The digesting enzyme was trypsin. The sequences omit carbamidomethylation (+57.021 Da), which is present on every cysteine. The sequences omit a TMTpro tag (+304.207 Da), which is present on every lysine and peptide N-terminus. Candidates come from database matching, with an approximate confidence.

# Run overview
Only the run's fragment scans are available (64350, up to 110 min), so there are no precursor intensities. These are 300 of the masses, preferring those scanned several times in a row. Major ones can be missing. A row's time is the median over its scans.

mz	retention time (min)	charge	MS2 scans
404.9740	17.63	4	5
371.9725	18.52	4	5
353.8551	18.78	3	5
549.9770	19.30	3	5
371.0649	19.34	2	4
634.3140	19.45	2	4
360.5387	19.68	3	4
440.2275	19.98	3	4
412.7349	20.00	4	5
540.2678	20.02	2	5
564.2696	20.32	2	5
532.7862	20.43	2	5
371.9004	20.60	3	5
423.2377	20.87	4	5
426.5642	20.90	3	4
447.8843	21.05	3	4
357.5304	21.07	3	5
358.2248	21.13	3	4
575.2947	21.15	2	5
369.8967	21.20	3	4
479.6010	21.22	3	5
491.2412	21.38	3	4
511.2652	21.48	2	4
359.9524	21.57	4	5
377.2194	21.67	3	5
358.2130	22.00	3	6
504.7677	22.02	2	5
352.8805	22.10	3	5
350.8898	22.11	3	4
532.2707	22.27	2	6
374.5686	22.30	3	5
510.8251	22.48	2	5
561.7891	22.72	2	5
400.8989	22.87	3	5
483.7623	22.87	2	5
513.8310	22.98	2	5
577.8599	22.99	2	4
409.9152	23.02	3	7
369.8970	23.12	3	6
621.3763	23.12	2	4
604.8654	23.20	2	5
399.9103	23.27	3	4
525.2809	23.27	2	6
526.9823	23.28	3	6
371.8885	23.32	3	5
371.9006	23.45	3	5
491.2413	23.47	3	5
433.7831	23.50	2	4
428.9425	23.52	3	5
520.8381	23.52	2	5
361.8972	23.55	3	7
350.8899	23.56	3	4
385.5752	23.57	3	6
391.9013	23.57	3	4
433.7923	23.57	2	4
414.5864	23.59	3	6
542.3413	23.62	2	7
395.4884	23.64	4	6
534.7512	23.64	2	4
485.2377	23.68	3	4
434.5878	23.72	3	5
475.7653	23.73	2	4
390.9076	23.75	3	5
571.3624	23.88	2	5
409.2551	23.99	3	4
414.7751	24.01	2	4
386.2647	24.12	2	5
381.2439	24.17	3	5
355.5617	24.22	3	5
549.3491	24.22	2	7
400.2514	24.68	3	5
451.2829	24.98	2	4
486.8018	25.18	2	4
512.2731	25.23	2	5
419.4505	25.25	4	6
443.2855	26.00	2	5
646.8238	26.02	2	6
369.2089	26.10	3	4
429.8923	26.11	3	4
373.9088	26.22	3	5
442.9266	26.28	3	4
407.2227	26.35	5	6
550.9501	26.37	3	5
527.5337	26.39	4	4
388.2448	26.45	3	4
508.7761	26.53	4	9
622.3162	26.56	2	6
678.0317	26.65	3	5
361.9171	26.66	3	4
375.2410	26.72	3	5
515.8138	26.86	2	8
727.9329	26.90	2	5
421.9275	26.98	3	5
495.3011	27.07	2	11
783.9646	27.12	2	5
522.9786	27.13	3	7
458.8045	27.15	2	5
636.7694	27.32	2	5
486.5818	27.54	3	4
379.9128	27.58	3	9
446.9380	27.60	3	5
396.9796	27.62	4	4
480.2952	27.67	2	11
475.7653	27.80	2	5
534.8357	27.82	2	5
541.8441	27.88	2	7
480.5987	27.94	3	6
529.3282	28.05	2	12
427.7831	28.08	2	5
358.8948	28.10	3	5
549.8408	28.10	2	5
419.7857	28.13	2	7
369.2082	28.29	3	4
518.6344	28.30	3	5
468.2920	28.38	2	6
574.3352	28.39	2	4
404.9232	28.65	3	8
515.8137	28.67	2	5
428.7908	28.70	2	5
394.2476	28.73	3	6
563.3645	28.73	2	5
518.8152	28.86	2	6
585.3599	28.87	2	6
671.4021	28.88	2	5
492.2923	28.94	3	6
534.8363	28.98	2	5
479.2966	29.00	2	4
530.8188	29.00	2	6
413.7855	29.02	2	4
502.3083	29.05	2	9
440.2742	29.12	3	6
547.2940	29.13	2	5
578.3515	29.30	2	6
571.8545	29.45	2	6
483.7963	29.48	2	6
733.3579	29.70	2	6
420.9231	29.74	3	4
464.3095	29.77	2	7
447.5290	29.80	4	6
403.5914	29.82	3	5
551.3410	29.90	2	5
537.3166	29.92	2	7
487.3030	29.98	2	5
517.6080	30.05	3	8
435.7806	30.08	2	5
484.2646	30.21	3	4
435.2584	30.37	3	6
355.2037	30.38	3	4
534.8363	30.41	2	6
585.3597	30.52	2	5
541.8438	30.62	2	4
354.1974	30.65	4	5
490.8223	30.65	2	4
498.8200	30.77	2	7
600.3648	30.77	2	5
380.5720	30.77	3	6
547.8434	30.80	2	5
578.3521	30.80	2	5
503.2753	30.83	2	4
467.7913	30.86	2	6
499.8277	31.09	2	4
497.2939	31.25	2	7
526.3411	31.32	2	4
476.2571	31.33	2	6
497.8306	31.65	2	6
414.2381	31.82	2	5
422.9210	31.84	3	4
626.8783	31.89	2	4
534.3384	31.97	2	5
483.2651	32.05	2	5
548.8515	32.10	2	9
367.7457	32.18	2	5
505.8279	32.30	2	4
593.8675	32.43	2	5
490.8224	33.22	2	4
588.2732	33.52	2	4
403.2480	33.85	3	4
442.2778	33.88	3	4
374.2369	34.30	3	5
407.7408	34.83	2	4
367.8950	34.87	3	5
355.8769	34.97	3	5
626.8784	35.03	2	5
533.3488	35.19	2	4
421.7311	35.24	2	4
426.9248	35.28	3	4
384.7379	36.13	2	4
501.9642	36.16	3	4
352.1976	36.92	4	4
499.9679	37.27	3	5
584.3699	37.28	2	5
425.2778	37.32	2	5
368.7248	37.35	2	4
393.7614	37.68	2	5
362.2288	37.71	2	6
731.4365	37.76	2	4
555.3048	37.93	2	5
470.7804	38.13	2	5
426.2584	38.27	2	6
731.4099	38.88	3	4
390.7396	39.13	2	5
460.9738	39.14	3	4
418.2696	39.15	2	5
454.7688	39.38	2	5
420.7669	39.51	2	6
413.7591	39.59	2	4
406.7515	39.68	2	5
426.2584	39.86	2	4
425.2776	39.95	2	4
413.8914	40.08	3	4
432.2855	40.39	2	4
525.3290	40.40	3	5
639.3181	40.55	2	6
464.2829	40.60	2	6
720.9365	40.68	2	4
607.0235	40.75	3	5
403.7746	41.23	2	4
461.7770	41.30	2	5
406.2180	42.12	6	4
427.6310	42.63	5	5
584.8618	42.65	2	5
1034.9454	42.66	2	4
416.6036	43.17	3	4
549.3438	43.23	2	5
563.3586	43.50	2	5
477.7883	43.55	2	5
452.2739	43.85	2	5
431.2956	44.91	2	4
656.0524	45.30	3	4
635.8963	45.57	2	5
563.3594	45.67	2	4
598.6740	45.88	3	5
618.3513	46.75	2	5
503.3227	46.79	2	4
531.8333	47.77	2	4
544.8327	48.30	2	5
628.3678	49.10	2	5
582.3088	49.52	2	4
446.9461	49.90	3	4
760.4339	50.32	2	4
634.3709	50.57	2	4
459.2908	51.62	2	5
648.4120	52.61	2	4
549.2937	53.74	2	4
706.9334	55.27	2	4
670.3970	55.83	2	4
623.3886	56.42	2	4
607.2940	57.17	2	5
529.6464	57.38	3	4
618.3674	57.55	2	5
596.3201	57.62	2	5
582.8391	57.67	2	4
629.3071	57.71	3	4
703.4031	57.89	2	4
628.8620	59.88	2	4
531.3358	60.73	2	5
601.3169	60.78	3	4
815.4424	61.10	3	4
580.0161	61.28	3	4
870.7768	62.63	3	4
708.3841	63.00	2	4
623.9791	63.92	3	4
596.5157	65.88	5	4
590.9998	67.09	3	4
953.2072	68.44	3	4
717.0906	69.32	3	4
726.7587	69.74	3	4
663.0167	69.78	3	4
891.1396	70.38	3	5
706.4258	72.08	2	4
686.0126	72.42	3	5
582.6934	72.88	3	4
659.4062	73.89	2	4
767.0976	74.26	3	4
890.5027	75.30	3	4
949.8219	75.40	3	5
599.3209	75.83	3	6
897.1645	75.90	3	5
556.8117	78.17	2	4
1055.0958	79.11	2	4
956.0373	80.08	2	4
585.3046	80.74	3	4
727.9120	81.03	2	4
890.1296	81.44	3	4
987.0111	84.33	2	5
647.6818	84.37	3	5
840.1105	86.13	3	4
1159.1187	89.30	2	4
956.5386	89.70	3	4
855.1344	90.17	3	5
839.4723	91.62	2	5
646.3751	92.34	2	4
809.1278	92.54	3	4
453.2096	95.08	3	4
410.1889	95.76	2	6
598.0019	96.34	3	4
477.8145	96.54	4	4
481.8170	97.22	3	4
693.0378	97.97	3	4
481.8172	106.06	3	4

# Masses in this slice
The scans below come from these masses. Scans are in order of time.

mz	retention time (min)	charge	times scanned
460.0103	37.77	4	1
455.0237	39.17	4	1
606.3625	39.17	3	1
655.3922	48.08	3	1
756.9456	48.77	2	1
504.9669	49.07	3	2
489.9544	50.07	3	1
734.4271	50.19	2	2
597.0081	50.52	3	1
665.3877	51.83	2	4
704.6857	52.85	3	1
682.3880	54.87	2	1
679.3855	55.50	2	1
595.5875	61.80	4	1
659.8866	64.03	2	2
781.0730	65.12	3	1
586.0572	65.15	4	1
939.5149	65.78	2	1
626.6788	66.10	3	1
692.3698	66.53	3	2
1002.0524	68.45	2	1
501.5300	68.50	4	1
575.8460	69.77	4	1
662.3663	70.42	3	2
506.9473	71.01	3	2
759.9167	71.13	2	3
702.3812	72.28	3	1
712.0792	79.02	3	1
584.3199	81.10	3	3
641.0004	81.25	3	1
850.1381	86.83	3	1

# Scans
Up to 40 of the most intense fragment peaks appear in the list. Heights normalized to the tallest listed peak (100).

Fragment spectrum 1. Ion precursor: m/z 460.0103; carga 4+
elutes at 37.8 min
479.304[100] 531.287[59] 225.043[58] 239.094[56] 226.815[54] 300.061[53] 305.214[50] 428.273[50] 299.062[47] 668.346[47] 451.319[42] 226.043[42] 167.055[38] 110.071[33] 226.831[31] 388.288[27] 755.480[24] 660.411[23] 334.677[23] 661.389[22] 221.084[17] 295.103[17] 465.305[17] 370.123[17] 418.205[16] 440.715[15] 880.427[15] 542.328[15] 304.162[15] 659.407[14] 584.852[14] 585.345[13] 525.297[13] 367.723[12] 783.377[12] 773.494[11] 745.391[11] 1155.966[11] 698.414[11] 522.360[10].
Suggested sequence: YGKPN(+0.98)HLNER - 99%
Marked peaks:
m/z 110.071: imm(H)
m/z 304.162: y2
m/z 305.214: whole tag
m/z 334.677: y5(2+)
m/z 418.205: y3
m/z 440.715: y7(2+)
m/z 479.304: b3(2+)
m/z 525.297: b2
m/z 531.287: y4
m/z 585.345: b5(2+)
m/z 668.346: y5
m/z 783.377: y6
m/z 880.427: y7

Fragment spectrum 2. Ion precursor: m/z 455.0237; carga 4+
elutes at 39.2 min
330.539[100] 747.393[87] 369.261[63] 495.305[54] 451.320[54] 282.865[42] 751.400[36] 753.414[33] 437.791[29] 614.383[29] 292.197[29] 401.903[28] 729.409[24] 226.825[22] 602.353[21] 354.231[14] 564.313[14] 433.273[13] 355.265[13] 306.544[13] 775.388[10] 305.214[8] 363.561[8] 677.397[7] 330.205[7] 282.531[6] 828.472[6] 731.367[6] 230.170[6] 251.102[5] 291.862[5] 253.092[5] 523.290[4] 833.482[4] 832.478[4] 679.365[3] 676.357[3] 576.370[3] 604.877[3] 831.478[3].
Suggested sequence: KHDVDYK - 99%
Marked peaks:
m/z 253.092: int(HD)
m/z 292.197: b2(3+)
m/z 305.214: whole tag
m/z 330.539: b3(3+)
m/z 363.561: b4(3+)
m/z 369.261: b1(2+)
m/z 401.903: b5(3+)
m/z 437.791: b2(2+)
m/z 451.320: y1
m/z 495.305: b3(2+)
m/z 602.353: b5(2+)
m/z 614.383: y2
m/z 729.409: y3
m/z 828.472: y4

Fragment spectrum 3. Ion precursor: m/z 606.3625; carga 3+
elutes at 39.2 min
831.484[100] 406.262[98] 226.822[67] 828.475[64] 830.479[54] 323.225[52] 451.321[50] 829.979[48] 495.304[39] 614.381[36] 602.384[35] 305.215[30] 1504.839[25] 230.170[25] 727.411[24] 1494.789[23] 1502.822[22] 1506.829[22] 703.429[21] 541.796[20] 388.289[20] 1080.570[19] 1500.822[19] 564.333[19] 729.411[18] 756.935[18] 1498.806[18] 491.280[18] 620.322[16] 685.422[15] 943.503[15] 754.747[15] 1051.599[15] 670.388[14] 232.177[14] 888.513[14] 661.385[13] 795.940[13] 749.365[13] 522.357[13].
Same neutral mass as scan 2, in a different charge state and at about the same time. Shared peaks include scan 2's b3(2+), y1, y2, y3 and y4.
Suggested sequence: KHDVDYK - 99%
Marked peaks:
m/z 305.215: whole tag
m/z 451.321: y1
m/z 495.304: b3(2+)
m/z 614.381: y2
m/z 729.411: y3
m/z 828.475: y4
m/z 943.503: y5
m/z 1080.570: y6

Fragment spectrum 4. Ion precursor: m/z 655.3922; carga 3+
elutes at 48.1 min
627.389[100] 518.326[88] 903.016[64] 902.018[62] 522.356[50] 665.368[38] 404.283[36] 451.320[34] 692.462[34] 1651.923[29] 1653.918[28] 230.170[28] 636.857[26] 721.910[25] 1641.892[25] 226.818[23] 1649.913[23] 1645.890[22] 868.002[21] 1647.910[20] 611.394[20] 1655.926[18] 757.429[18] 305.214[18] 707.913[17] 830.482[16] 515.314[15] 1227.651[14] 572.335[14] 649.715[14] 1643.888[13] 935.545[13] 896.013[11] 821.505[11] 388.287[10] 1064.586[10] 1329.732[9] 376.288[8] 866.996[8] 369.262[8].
Suggested sequence: KYENEGIAK - 99%
Marked peaks:
m/z 305.214: whole tag
m/z 369.262: b1(2+)
m/z 451.320: y1
m/z 515.314: b3(2+)
m/z 522.356: y2
m/z 572.335: b4(2+)
m/z 636.857: b5(2+)
m/z 649.715: p-17(3+)
m/z 665.368: b6(2+)
m/z 692.462: y4
m/z 721.910: b7(2+)
m/z 757.429: b8(2+)
m/z 821.505: y5
m/z 935.545: y6
m/z 1064.586: y7
m/z 1227.651: y8
m/z 1329.732: b6

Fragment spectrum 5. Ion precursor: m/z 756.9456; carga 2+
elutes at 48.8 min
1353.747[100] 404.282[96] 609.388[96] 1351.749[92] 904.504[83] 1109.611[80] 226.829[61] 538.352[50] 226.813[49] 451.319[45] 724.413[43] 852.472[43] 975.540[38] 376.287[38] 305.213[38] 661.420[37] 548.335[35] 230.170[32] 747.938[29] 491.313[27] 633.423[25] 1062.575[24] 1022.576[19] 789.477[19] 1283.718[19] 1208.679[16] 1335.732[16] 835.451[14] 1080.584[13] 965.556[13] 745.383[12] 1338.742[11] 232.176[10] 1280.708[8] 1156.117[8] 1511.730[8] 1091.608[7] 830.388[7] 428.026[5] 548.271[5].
Suggested sequence: VSGIQDASK - 99%
Marked peaks:
m/z 305.213: whole tag
m/z 376.287: a1
m/z 404.282: b1
m/z 451.319: y1
m/z 491.313: b2
m/z 538.352: y2
m/z 548.335: b3
m/z 609.388: y3
m/z 633.423: a4
m/z 661.420: b4
m/z 724.413: y4
m/z 747.938: p-18(2+)
m/z 789.477: b5
m/z 835.451: y5-17
m/z 852.472: y5
m/z 904.504: b6
m/z 965.556: y6
m/z 975.540: b7
m/z 1022.576: y7
m/z 1062.575: b8
m/z 1091.608: y8-18
m/z 1109.611: y8

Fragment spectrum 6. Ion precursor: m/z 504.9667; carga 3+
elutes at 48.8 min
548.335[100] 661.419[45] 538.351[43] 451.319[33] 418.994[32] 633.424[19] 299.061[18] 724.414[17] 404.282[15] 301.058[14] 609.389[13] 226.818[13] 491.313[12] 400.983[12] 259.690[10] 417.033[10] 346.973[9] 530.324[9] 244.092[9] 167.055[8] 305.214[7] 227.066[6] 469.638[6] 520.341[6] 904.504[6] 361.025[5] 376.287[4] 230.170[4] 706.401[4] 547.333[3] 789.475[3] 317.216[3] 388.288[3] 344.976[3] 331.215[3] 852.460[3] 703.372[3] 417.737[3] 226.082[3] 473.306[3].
The same neutral mass as scan 5, in a different charge state and at about the same time. Shared peaks include scan 5's b3, b4, b5, b6, y1, y2, y3 and y4.
Suggested sequence: VSGIQDASK - 99%
Marked peaks:
m/z 244.092: int(QD)
m/z 305.214: whole tag
m/z 376.287: a1
m/z 404.282: b1
m/z 417.737: y5-18(2+)
m/z 451.319: y1
m/z 473.306: b2-18
m/z 491.313: b2
m/z 520.341: a3
m/z 530.324: b3-18
m/z 538.351: y2
m/z 548.335: b3
m/z 609.389: y3
m/z 633.424: a4
m/z 661.419: b4
m/z 706.401: y4-18
m/z 724.414: y4
m/z 789.475: b5
m/z 904.504: b6

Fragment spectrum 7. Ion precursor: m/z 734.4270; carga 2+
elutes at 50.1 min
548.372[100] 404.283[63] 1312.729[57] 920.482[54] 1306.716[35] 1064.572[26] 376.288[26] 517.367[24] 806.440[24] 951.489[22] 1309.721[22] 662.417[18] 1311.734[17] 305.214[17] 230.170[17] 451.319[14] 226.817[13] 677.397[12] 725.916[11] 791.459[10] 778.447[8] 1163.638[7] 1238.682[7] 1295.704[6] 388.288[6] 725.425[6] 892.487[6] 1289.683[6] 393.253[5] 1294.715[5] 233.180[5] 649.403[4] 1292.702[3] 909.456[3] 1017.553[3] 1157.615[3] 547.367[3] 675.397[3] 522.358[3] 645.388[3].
Suggested sequence: VICENPK - 99%
Marked peaks:
m/z 305.214: whole tag
m/z 376.288: a1
m/z 404.283: b1
m/z 451.319: y1
m/z 517.367: b2
m/z 548.372: y2
m/z 645.388: y3-17
m/z 649.403: a3
m/z 662.417: y3
m/z 677.397: b3
m/z 725.425: p-18(2+)
m/z 725.916: p-17(2+)
m/z 778.447: a4
m/z 791.459: y4
m/z 806.440: b4
m/z 892.487: a5
m/z 920.482: b5
m/z 951.489: y5
m/z 1064.572: y6

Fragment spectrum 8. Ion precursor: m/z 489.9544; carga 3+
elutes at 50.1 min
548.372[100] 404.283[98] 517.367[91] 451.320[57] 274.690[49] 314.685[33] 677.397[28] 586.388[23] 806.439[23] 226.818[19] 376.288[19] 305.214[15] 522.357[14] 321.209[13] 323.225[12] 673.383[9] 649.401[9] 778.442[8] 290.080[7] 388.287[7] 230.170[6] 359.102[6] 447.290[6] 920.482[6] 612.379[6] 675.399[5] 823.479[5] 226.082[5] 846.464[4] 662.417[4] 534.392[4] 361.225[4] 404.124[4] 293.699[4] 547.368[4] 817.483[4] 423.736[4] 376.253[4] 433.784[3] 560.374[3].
The same neutral mass as scan 7, in a different charge state and at about the same time. The peaks in common include that scan's b1, b2, b3, b4, b5, y1, y2 and y3.
Suggested sequence: VICENPK - 99%
Marked peaks:
m/z 274.690: y2(2+)
m/z 290.080: int(CE)
m/z 305.214: whole tag
m/z 376.288: a1
m/z 404.124: int(CEN)
m/z 404.283: b1
m/z 451.320: y1
m/z 517.367: b2
m/z 548.372: y2
m/z 649.401: a3
m/z 662.417: y3
m/z 677.397: b3
m/z 778.442: a4
m/z 806.439: b4
m/z 920.482: b5

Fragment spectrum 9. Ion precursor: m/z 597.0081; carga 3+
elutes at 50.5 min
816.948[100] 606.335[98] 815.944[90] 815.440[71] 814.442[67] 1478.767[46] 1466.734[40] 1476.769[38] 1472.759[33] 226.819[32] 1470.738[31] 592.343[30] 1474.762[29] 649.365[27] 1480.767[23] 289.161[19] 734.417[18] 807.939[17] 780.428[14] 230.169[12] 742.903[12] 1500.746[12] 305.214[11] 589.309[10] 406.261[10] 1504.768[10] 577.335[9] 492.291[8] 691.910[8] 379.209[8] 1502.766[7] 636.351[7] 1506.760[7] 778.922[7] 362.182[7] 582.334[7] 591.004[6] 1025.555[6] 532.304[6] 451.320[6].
Suggested sequence: TTEKDNLGFR - 99%
Marked peaks:
m/z 305.214: whole tag
m/z 362.182: y3-17
m/z 379.209: y3
m/z 406.261: b1
m/z 492.291: y4
m/z 577.335: y7(2+)
m/z 589.309: y5-17
m/z 591.004: p-18(3+)
m/z 592.343: b5(2+)
m/z 606.335: y5
m/z 636.351: b3
m/z 649.365: b6(2+)
m/z 734.417: b8(2+)

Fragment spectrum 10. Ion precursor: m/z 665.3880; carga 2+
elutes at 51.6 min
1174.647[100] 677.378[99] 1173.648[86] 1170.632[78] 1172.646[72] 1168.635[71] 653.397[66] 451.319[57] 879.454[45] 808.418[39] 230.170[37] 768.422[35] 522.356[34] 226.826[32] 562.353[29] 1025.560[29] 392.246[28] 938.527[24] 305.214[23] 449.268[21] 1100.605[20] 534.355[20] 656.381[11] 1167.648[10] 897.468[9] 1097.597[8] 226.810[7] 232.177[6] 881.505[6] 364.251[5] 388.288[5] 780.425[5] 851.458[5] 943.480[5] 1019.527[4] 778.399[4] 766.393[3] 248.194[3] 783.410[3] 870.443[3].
Suggested sequence: SGIDMAK - 99%
Marked peaks:
m/z 305.214: whole tag
m/z 364.251: a1
m/z 392.246: b1
m/z 449.268: b2
m/z 451.319: y1
m/z 522.356: y2
m/z 534.355: a3
m/z 562.353: b3
m/z 653.397: y3
m/z 656.381: p-18(2+)
m/z 677.378: b4
m/z 768.422: y4
m/z 780.425: a5
m/z 808.418: b5
m/z 851.458: a6
m/z 879.454: b6
m/z 881.505: y5
m/z 938.527: y6

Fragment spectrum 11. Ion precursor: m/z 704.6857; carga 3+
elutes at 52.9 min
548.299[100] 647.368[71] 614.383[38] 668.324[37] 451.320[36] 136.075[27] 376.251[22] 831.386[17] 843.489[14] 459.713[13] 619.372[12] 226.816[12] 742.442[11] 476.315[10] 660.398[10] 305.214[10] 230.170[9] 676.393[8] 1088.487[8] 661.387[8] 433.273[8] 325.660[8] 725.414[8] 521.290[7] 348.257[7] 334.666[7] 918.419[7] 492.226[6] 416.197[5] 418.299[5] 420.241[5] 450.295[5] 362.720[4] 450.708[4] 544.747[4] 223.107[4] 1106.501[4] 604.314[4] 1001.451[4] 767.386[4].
Suggested sequence: DTM(+15.99)YSTSYTQYK - 99%
Marked peaks:
m/z 136.075: imm(Y)
m/z 305.214: whole tag
m/z 420.241: b1
m/z 451.320: y1
m/z 521.290: b2
m/z 614.383: y2
m/z 668.324: b3
m/z 725.414: y3-17
m/z 742.442: y3
m/z 767.386: b4-64
m/z 831.386: b4
m/z 843.489: y4
m/z 918.419: b5
m/z 1001.451: b6-18
m/z 1088.487: b7-18
m/z 1106.501: b7

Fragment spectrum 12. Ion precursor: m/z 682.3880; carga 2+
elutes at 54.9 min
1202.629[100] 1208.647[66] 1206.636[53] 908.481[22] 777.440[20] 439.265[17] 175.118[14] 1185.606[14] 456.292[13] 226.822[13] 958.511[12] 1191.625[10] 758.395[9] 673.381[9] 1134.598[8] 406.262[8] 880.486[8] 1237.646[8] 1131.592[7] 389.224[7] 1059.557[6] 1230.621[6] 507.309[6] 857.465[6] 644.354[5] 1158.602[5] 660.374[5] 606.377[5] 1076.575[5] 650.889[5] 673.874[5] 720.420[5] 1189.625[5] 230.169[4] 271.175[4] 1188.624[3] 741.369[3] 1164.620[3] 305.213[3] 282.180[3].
Suggested sequence: TTVNGMPALR - 99%
Marked peaks:
m/z 175.118: y1
m/z 271.175: y2-17
m/z 282.180: int(PAL)
m/z 305.213: whole tag
m/z 406.262: b1
m/z 439.265: y4-17
m/z 456.292: y4
m/z 507.309: b2
m/z 606.377: b3
m/z 644.354: y6
m/z 673.381: p-18(2+)
m/z 673.874: p-17(2+)
m/z 720.420: b4
m/z 741.369: y7-17
m/z 758.395: y7
m/z 777.440: b5
m/z 857.465: y8
m/z 880.486: a6
m/z 908.481: b6
m/z 958.511: y9
m/z 1076.575: b8

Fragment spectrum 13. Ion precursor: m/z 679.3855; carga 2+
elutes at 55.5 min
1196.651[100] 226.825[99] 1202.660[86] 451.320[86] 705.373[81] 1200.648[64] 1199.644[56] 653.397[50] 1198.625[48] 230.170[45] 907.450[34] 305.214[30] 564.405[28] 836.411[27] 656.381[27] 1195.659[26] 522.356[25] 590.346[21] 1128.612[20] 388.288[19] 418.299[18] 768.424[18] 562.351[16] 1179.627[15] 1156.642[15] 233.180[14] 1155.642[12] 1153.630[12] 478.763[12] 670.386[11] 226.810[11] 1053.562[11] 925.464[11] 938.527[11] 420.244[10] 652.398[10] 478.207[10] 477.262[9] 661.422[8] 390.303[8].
Relative to scan 10, the neutral mass is about 27.99 Da heavier. Shared peaks include that scan's y1, y2, y3, y4 and y6. Moved by the same mass: scan 10's b1 to 420.244, b2 to 477.262, b3 to 590.346, b4 to 705.373, b5 to 836.411.
Suggested sequence: S(+27.99)GIDMAK - 90%
Marked peaks:
m/z 305.214: whole tag
m/z 420.244: b1
m/z 451.320: y1
m/z 477.262: b2
m/z 522.356: y2
m/z 562.351: a3
m/z 590.346: b3
m/z 653.397: y3
m/z 705.373: b4
m/z 768.424: y4
m/z 836.411: b5
m/z 907.450: b6
m/z 938.527: y6

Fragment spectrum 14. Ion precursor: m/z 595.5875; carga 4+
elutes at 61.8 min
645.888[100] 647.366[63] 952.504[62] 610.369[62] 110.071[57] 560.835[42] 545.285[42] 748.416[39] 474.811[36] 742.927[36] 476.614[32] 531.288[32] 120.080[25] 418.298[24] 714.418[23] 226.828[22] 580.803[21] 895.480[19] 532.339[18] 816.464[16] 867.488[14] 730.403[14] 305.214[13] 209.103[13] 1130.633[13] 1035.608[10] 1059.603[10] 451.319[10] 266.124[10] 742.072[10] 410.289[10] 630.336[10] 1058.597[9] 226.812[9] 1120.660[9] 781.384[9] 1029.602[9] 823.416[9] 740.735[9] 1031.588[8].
Suggested sequence: INDTFGHAVGDEVIKR - 99%
Marked peaks:
m/z 110.071: imm(H)
m/z 120.080: imm(F)
m/z 209.103: int(HA)
m/z 266.124: int(GHA)
m/z 305.214: whole tag
m/z 410.289: y4(2+)
m/z 418.298: b1
m/z 474.811: y5(2+)
m/z 476.614: y10(3+)
m/z 532.339: b2
m/z 545.285: b7(2+)
m/z 560.835: y7(2+)
m/z 580.803: b8(2+)
m/z 610.369: y8(2+)
m/z 630.336: b9(2+)
m/z 645.888: y9(2+)
m/z 647.366: b3
m/z 714.418: y10(2+)
m/z 730.403: b4-18
m/z 742.927: y11(2+)
m/z 748.416: b4
m/z 816.464: y12(2+)
m/z 867.488: a5
m/z 895.480: b5
m/z 952.504: b6
m/z 1120.660: y7

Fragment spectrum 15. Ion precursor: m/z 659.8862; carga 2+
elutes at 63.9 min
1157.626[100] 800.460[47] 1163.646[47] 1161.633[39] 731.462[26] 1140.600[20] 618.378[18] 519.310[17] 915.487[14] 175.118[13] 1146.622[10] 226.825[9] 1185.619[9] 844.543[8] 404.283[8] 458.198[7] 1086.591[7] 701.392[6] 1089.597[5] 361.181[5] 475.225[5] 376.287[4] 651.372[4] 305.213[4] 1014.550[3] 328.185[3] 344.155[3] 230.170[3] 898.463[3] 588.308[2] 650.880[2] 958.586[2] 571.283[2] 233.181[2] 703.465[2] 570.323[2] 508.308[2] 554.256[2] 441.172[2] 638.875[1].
Suggested sequence: VDVLINGER - 99%
Marked peaks:
m/z 175.118: y1
m/z 305.213: whole tag
m/z 328.185: int(DVL)
m/z 344.155: y3-17
m/z 361.181: y3
m/z 376.287: a1
m/z 404.283: b1
m/z 458.198: y4-17
m/z 475.225: y4
m/z 519.310: b2
m/z 571.283: y5-17
m/z 588.308: y5
m/z 618.378: b3
m/z 650.880: p-18(2+)
m/z 651.372: p-17(2+)
m/z 701.392: y6
m/z 703.465: a4
m/z 731.462: b4
m/z 800.460: y7
m/z 844.543: b5
m/z 898.463: y8-17
m/z 915.487: y8
m/z 958.586: b6

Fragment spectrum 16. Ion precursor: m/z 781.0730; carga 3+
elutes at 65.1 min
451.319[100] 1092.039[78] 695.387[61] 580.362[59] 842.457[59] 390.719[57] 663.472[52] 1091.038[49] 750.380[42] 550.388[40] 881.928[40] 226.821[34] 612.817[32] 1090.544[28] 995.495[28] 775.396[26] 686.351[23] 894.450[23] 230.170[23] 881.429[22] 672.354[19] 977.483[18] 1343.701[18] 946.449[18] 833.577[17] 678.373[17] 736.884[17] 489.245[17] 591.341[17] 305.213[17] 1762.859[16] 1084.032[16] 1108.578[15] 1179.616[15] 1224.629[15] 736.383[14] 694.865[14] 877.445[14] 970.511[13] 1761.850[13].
Suggested sequence: GRFDNVSGSFQFDEK - 99%
Marked peaks:
m/z 305.213: whole tag
m/z 390.719: b4(2+)
m/z 451.319: y1
m/z 580.362: y2
m/z 612.817: b9(2+)
m/z 686.351: b10(2+)
m/z 695.387: y3
m/z 750.380: b11(2+)
m/z 775.396: p-17(3+)
m/z 842.457: y4
m/z 877.445: b5-17
m/z 881.429: b13(2+)
m/z 881.928: b13(2+)+i
m/z 970.511: y5
m/z 1224.629: b9
m/z 1761.850: b13
m/z 1762.859: b13+i
Further peaks fit a co-eluting peptide: SAQSSETIANNTGILVK (3+), giving y2 550.388, b3 591.341, y3 663.472, b4 678.373, y5 833.577, b6 894.450, b7 995.495, b8 1108.578, b9 1179.616

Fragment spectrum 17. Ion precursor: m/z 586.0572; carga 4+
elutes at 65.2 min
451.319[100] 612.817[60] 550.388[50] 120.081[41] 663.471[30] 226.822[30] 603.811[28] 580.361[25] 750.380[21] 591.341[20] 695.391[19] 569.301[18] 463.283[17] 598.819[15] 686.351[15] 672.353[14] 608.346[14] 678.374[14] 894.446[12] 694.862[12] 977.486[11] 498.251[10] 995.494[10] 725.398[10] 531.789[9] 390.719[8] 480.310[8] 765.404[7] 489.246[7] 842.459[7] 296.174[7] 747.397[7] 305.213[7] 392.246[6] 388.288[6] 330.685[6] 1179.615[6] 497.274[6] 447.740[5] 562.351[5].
Same neutral mass as scan 16, in a different charge state and at about the same time. Shared peaks include scan 16's b4(2+), b9(2+), b10(2+), b11(2+), y1, y2, y3 and y4.
Suggested sequence: GRFDNVSGSFQFDEK - 99%
Marked peaks:
m/z 120.081: imm(F)
m/z 305.213: whole tag
m/z 390.719: b4(2+)
m/z 447.740: b5(2+)
m/z 451.319: y1
m/z 497.274: b6(2+)
m/z 531.789: b7-18(2+)
m/z 562.351: y2-18
m/z 569.301: b8(2+)
m/z 580.361: y2
m/z 603.811: b9-18(2+)
m/z 612.817: b9(2+)
m/z 686.351: b10(2+)
m/z 695.391: y3
m/z 750.380: b11(2+)
m/z 842.459: y4

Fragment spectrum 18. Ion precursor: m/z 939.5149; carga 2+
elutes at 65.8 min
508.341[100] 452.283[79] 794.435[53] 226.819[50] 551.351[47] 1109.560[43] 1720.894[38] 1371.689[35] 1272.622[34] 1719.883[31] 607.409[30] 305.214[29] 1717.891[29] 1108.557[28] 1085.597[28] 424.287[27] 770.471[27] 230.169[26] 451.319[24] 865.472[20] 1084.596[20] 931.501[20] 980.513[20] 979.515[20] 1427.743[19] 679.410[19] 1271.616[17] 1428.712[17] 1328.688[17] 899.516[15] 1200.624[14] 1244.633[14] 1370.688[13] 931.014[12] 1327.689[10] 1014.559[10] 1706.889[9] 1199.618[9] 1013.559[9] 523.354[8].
Suggested sequence: FVQDANEYVGK - 99%
Marked peaks:
m/z 305.214: whole tag
m/z 424.287: a1
m/z 451.319: y1
m/z 452.283: b1
m/z 508.341: y2
m/z 523.354: a2
m/z 551.351: b2
m/z 607.409: y3
m/z 679.410: b3
m/z 770.471: y4
m/z 794.435: b4
m/z 865.472: b5
m/z 899.516: y5
m/z 979.515: b6
m/z 980.513: b6+i
m/z 1013.559: y6
m/z 1014.559: y6+i
m/z 1084.596: y7
m/z 1085.597: y7+i
m/z 1108.557: b7
m/z 1199.618: y8
m/z 1271.616: b8
m/z 1327.689: y9
m/z 1370.688: b9

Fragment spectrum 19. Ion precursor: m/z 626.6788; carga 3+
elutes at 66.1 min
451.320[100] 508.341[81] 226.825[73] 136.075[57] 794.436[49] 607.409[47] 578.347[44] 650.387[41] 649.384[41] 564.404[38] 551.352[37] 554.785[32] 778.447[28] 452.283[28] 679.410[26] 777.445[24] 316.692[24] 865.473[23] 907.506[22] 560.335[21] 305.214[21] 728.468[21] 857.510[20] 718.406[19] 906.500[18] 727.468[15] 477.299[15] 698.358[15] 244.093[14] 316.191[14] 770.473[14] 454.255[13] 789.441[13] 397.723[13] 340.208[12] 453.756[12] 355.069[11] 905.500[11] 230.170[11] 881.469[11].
Same neutral mass as scan 18, in a different charge state and at about the same time. The peaks in common include that scan's b2, b3, b4, b5, y1, y2, y3 and y4.
Suggested sequence: FVQDANEYVGK - 99%
Marked peaks:
m/z 136.075: imm(Y)
m/z 244.093: int(QD)
m/z 305.214: whole tag
m/z 451.320: y1
m/z 452.283: b1
m/z 508.341: y2
m/z 551.352: b2
m/z 607.409: y3
m/z 679.410: b3
m/z 770.473: y4
m/z 794.436: b4
m/z 865.473: b5
Further peaks fit a co-eluting peptide: TATAQQLEYLK (3+), giving b2 477.299, y2 564.404, b3 578.347, b4 649.384, y3 727.468, b5 777.445, b6 905.500

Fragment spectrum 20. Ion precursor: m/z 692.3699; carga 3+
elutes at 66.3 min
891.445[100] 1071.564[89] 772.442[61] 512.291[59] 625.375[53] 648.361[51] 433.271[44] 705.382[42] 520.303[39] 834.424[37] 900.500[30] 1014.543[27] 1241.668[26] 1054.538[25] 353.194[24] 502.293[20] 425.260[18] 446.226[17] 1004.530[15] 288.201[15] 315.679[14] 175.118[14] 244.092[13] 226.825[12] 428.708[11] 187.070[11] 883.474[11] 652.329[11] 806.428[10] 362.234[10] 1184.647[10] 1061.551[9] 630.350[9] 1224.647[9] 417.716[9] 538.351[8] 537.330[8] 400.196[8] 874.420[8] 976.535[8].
Suggested sequence: GASQGEGLGNQFLSHIR - 99%
Marked peaks:
m/z 175.118: y1
m/z 187.070: int(GE)
m/z 244.092: int(GEG)
m/z 288.201: y2
m/z 362.234: b1
m/z 425.260: y3
m/z 433.271: b2
m/z 502.293: b3-18
m/z 512.291: y4
m/z 520.303: b3
m/z 625.375: y5
m/z 630.350: b4-18
m/z 648.361: b4
m/z 705.382: b5
m/z 772.442: y6
m/z 806.428: a6
m/z 834.424: b6
m/z 874.420: b7-17
m/z 883.474: y7-17
m/z 891.445: b7
m/z 900.500: y7
m/z 976.535: a8
m/z 1004.530: b8
m/z 1014.543: y8
m/z 1054.538: y9-17
m/z 1061.551: b9
m/z 1071.564: y9
m/z 1184.647: y10
m/z 1224.647: y11-17
m/z 1241.668: y11

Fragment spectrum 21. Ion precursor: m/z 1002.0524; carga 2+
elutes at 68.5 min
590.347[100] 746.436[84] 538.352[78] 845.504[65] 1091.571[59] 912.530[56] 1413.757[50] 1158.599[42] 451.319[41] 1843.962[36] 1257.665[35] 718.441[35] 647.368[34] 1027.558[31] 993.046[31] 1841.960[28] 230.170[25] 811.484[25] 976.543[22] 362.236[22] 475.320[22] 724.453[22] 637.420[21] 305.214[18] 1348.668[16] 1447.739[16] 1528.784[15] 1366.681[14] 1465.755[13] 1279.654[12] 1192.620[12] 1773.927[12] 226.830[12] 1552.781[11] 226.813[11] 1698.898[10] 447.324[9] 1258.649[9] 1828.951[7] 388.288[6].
Suggested sequence: GLDGVVMDTSSVSK - 99%
Marked peaks:
m/z 305.214: whole tag
m/z 362.236: b1
m/z 447.324: a2
m/z 451.319: y1
m/z 475.320: b2
m/z 538.352: y2
m/z 590.347: b3
m/z 637.420: y3
m/z 647.368: b4
m/z 718.441: a5
m/z 724.453: y4
m/z 746.436: b5
m/z 811.484: y5
m/z 845.504: b6
m/z 912.530: y6
m/z 976.543: b7
m/z 993.046: p-18(2+)
m/z 1027.558: y7
m/z 1091.571: b8
m/z 1158.599: y8
m/z 1192.620: b9
m/z 1257.665: y9
m/z 1279.654: b10
m/z 1348.668: b11-18
m/z 1366.681: b11
m/z 1413.757: y11
m/z 1447.739: b12-18
m/z 1465.755: b12
m/z 1528.784: y12
m/z 1552.781: b13

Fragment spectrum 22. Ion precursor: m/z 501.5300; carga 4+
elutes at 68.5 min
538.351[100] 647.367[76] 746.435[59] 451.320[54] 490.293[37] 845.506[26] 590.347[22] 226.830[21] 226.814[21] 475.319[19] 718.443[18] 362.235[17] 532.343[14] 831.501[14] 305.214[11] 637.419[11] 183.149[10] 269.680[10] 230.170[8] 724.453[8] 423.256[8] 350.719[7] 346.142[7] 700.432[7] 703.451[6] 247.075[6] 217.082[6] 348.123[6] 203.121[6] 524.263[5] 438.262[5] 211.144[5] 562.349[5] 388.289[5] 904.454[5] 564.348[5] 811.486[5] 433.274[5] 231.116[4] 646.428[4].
Same neutral mass as scan 21, in a different charge state and at about the same time. Shared peaks include that scan's b4, b5, b6, y1, y2, y3, y4 and y5.
Suggested sequence: GLDGVVMDTSSVSK - 99%
Marked peaks:
m/z 203.121: int(VM-28)
m/z 217.082: int(DT)
m/z 231.116: int(VM)
m/z 247.075: int(MD)
m/z 269.680: y2(2+)
m/z 305.214: whole tag
m/z 346.142: int(VMD)
m/z 348.123: int(MDT)
m/z 362.235: b1
m/z 451.320: y1
m/z 475.319: b2
m/z 538.351: y2
m/z 562.349: a3
m/z 590.347: b3
m/z 637.419: y3
m/z 647.367: b4
m/z 718.443: a5
m/z 724.453: y4
m/z 746.435: b5
m/z 811.486: y5
m/z 845.506: b6

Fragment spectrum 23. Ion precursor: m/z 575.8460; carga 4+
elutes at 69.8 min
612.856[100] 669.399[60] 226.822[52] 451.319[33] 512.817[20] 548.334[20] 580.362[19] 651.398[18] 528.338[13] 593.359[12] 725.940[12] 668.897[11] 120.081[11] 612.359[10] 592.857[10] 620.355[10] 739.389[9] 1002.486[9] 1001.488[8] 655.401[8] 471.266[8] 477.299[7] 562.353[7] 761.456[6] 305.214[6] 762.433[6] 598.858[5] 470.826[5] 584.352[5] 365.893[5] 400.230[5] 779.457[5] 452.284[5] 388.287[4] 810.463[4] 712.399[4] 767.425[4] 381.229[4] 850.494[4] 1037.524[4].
Suggested sequence: TDKAAEIIAQAEK - 99%
Marked peaks:
m/z 305.214: whole tag
m/z 381.229: y4-18(2+)
m/z 451.319: y1
m/z 477.299: b3(2+)
m/z 512.817: b4(2+)
m/z 548.334: b5(2+)
m/z 562.353: y2-18
m/z 580.362: y2
m/z 612.856: b6(2+)
m/z 651.398: y3
m/z 669.399: b7(2+)
m/z 725.940: b8(2+)
m/z 761.456: b9(2+)
m/z 762.433: y4-17
m/z 779.457: y4
m/z 850.494: y5
Further peaks fit a co-eluting peptide: LSDFTGTDLAGPAR (3+), giving y4 400.230, y5 471.266, y6 584.352, b3 620.355, b4 767.425

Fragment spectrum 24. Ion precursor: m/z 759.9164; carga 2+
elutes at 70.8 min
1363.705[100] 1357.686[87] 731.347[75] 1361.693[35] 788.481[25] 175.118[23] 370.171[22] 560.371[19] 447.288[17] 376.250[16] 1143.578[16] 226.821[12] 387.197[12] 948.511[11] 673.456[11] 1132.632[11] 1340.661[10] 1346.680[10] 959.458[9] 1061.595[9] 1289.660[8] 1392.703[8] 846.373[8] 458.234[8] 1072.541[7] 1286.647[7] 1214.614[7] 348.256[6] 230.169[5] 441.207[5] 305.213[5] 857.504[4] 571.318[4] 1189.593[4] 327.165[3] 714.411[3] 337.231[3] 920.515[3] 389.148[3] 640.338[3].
Suggested sequence: AALIDCLAPDR - 99%
Marked peaks:
m/z 175.118: y1
m/z 305.213: whole tag
m/z 348.256: a1
m/z 370.171: y3-17
m/z 376.250: b1
m/z 387.197: y3
m/z 389.148: int(IDC)
m/z 441.207: y4-17
m/z 447.288: b2
m/z 458.234: y4
m/z 560.371: b3
m/z 571.318: y5
m/z 673.456: b4
m/z 731.347: y6
m/z 788.481: b5
m/z 846.373: y7
m/z 920.515: a6
m/z 948.511: b6
m/z 959.458: y8
m/z 1061.595: b7
m/z 1072.541: y9
m/z 1132.632: b8
m/z 1143.578: y10

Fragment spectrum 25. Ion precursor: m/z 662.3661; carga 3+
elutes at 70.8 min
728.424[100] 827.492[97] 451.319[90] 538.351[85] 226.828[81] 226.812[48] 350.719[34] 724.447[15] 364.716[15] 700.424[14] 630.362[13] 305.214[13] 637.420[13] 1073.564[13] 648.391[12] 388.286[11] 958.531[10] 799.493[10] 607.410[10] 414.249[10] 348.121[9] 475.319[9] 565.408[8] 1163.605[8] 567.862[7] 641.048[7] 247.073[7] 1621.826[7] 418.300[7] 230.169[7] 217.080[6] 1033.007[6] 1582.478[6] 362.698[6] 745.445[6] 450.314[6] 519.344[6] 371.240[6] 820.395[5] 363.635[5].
Compared with scan 21, this peptide measures about 18.01 Da lighter. Shared peaks include scan 21's b2, y1, y2, y3 and y4. Moved by the same mass: that scan's b5 to 728.424, b6 to 827.492, b7 to 958.531, b8 to 1073.564.
Suggested sequence: GLD(-18.01)GVVMDTSSVSK - 85%
Marked peaks:
m/z 217.080: int(DT)
m/z 247.073: int(MD)
m/z 305.214: whole tag
m/z 348.121: int(MDT)
m/z 451.319: y1
m/z 475.319: b2
m/z 538.351: y2
m/z 637.420: y3
m/z 724.447: y4
m/z 728.424: b5
m/z 799.493: a6
m/z 827.492: b6
m/z 958.531: b7
m/z 1073.564: b8

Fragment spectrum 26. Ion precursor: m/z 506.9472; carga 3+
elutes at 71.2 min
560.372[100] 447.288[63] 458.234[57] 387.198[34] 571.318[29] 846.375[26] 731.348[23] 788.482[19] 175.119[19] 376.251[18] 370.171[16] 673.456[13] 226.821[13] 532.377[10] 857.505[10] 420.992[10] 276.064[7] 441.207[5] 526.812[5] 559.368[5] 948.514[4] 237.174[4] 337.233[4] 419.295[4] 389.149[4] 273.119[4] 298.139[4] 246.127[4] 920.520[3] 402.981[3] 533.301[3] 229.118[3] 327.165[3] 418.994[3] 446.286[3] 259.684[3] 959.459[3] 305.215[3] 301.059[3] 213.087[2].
The same neutral mass as scan 24, at another charge and at about the same time. Shared peaks include that scan's b6, y1, y3, y4, y5, y6, y7 and y8.
Suggested sequence: AALIDCLAPDR - 99%
Marked peaks:
m/z 175.119: y1
m/z 213.087: int(PD)
m/z 229.118: int(ID)
m/z 273.119: y2-17
m/z 276.064: int(DC)
m/z 305.215: whole tag
m/z 370.171: y3-17
m/z 376.251: b1
m/z 387.198: y3
m/z 389.149: int(IDC)
m/z 419.295: a2
m/z 441.207: y4-17
m/z 447.288: b2
m/z 458.234: y4
m/z 532.377: a3
m/z 560.372: b3
m/z 571.318: y5
m/z 673.456: b4
m/z 731.348: y6
m/z 788.482: b5
m/z 846.375: y7
m/z 920.520: a6
m/z 948.514: b6
m/z 959.459: y8

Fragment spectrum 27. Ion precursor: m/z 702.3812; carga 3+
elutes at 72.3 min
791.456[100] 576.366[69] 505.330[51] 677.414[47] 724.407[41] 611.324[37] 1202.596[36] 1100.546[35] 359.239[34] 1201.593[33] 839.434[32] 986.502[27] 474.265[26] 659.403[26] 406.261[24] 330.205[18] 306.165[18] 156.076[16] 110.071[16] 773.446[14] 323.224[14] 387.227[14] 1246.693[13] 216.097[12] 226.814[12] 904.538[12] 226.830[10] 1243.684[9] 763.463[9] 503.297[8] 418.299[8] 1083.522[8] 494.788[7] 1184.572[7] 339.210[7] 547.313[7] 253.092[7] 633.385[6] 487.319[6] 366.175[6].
Suggested sequence: TVATNITNFDIHDIAR - 99%
Marked peaks:
m/z 110.071: imm(H)
m/z 216.097: int(TN)
m/z 253.092: int(HD)
m/z 306.165: y5(2+)
m/z 359.239: y3
m/z 366.175: int(DIH)
m/z 406.261: b1
m/z 474.265: y4
m/z 487.319: b2-18
m/z 505.330: b2
m/z 576.366: b3
m/z 611.324: y5
m/z 659.403: b4-18
m/z 677.414: b4
m/z 724.407: y6
m/z 763.463: a5
m/z 773.446: b5-18
m/z 791.456: b5
m/z 839.434: y7
m/z 904.538: b6
m/z 986.502: y8
m/z 1083.522: y9-17
m/z 1100.546: y9
m/z 1184.572: y10-17
m/z 1201.593: y10
m/z 1202.596: y10+i

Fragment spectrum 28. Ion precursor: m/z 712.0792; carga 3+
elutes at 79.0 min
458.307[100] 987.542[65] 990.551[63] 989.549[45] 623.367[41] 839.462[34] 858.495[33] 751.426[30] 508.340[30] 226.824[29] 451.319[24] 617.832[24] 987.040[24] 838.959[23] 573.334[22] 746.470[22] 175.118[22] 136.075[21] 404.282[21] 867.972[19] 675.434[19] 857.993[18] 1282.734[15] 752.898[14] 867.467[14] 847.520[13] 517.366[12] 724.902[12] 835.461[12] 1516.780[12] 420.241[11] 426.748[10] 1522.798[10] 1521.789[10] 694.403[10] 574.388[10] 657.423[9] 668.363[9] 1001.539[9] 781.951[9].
Suggested sequence: DLYRPGETVILN(+0.98)GLLR - 99%
Marked peaks:
m/z 136.075: imm(Y)
m/z 175.118: y1
m/z 420.241: b1
m/z 426.748: b4(2+)
m/z 458.307: y4
m/z 573.334: y5
m/z 668.363: b9(2+)
m/z 724.902: b10(2+)
m/z 835.461: b4-17
m/z 838.959: b12(2+)
m/z 839.462: b12(2+)+i
m/z 857.993: y15(2+)
m/z 858.495: y15(2+)+i
m/z 867.467: b13(2+)
m/z 867.972: b13(2+)+i
m/z 1282.734: y12

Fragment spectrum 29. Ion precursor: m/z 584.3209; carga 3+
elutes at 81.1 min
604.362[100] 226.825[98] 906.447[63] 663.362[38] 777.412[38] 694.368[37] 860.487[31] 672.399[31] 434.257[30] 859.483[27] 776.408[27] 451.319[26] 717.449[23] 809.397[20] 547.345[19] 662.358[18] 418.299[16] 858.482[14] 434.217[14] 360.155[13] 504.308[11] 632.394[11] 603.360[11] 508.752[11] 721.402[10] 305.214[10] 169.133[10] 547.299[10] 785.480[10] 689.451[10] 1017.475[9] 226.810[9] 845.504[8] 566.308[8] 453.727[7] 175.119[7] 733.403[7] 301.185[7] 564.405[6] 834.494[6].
Suggested sequence: EIGLQPDFLVCR - 99%
Marked peaks:
m/z 175.119: y1
m/z 305.214: whole tag
m/z 360.155: int(PDF)
m/z 434.217: y3
m/z 434.257: b1
m/z 453.727: y7(2+)
m/z 508.752: y8-18(2+)
m/z 547.299: y4
m/z 547.345: b2
m/z 604.362: b3
m/z 689.451: a4
m/z 694.368: y5
m/z 717.449: b4
m/z 809.397: y6
m/z 845.504: b5
m/z 906.447: y7
m/z 1017.475: y8-17

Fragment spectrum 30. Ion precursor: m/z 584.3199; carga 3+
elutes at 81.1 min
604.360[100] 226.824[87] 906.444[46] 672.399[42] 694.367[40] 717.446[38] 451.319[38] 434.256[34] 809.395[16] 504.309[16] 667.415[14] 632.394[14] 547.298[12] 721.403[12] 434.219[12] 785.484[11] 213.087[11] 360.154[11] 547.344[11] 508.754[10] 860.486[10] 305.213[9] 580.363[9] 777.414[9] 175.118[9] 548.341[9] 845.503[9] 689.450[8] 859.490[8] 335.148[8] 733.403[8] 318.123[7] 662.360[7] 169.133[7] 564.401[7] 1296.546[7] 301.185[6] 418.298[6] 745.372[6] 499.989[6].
Same precursor as scan 29 and at about the same time. The peaks in common include scan 29's b4, b5, y1, y3, y4, y5, y6 and y7.
Suggested sequence: EIGLQPDFLVCR - 99%
Marked peaks:
m/z 175.118: y1
m/z 213.087: int(PD)
m/z 305.213: whole tag
m/z 318.123: y2-17
m/z 335.148: y2
m/z 360.154: int(PDF)
m/z 434.219: y3
m/z 434.256: b1
m/z 508.754: y8-18(2+)
m/z 547.298: y4
m/z 547.344: b2
m/z 604.360: b3
m/z 689.450: a4
m/z 694.367: y5
m/z 717.446: b4
m/z 809.395: y6
m/z 845.503: b5
m/z 906.444: y7

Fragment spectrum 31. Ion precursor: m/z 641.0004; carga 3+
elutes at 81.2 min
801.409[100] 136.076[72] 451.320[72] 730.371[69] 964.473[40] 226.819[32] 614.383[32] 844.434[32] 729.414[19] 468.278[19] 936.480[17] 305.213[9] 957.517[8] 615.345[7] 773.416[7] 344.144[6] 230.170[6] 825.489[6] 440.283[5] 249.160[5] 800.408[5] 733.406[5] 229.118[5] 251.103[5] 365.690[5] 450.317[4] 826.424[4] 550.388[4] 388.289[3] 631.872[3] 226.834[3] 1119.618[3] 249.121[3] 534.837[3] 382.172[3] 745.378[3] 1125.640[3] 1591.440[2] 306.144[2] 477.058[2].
Suggested sequence: YFDAYLN(+0.98)DYK - 99%
Marked peaks:
m/z 136.076: imm(Y)
m/z 229.118: int(LN(+0.98))
m/z 305.213: whole tag
m/z 344.144: int(LN(+0.98)D)
m/z 440.283: a1
m/z 451.320: y1
m/z 468.278: b1
m/z 614.383: y2
m/z 615.345: b2
m/z 729.414: y3
m/z 730.371: b3
m/z 773.416: a4
m/z 801.409: b4
m/z 826.424: y4-18
m/z 844.434: y4
m/z 936.480: a5
m/z 957.517: y5
m/z 964.473: b5

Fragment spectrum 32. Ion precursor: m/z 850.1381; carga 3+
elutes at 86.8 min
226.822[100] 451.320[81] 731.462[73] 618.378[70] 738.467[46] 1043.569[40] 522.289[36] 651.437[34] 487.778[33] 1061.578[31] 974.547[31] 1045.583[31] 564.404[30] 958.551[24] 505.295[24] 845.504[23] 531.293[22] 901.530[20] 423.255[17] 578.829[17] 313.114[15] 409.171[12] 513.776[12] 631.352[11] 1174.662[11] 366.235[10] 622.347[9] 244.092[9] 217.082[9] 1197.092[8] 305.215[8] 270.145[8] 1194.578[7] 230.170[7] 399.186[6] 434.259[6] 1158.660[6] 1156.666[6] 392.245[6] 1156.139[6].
Suggested sequence: EAILNESISELSGYSSLK - 99%
Marked peaks:
m/z 217.082: int(ES)
m/z 244.092: int(NE)
m/z 305.215: whole tag
m/z 434.259: b1
m/z 451.320: y1
m/z 505.295: b2
m/z 564.404: y2
m/z 618.378: b3
m/z 651.437: y3
m/z 731.462: b4
m/z 738.467: y4
m/z 845.504: b5
m/z 901.530: y5
m/z 958.551: y6
m/z 974.547: b6
m/z 1043.569: b7-18
m/z 1045.583: y7
m/z 1061.578: b7
m/z 1158.660: y8
m/z 1174.662: b8

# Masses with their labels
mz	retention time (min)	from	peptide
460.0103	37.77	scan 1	YGKPN(+0.98)HLNER
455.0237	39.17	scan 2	KHDVDYK
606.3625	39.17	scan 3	KHDVDYK
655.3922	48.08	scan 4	KYENEGIAK
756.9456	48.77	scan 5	VSGIQDASK
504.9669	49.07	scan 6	VSGIQDASK
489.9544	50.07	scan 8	VICENPK
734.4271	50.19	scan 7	VICENPK
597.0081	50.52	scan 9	TTEKDNLGFR
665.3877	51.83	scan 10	SGIDMAK
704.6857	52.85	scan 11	DTM(+15.99)YSTSYTQYK
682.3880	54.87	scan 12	TTVNGMPALR
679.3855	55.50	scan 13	S(+27.99)GIDMAK
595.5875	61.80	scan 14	INDTFGHAVGDEVIKR
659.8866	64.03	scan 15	VDVLINGER
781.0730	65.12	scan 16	GRFDNVSGSFQFDEK
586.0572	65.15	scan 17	GRFDNVSGSFQFDEK
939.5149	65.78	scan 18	FVQDANEYVGK
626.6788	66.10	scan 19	FVQDANEYVGK
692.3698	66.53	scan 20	GASQGEGLGNQFLSHIR
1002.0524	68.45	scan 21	GLDGVVMDTSSVSK
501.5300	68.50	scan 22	GLDGVVMDTSSVSK
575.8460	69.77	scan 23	TDKAAEIIAQAEK
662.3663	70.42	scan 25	GLD(-18.01)GVVMDTSSVSK
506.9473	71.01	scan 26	AALIDCLAPDR
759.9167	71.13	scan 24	AALIDCLAPDR
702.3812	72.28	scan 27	TVATNITNFDIHDIAR
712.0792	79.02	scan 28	DLYRPGETVILN(+0.98)GLLR
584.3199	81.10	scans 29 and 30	EIGLQPDFLVCR
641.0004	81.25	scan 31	YFDAYLN(+0.98)DYK
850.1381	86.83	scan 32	EAILNESISELSGYSSLK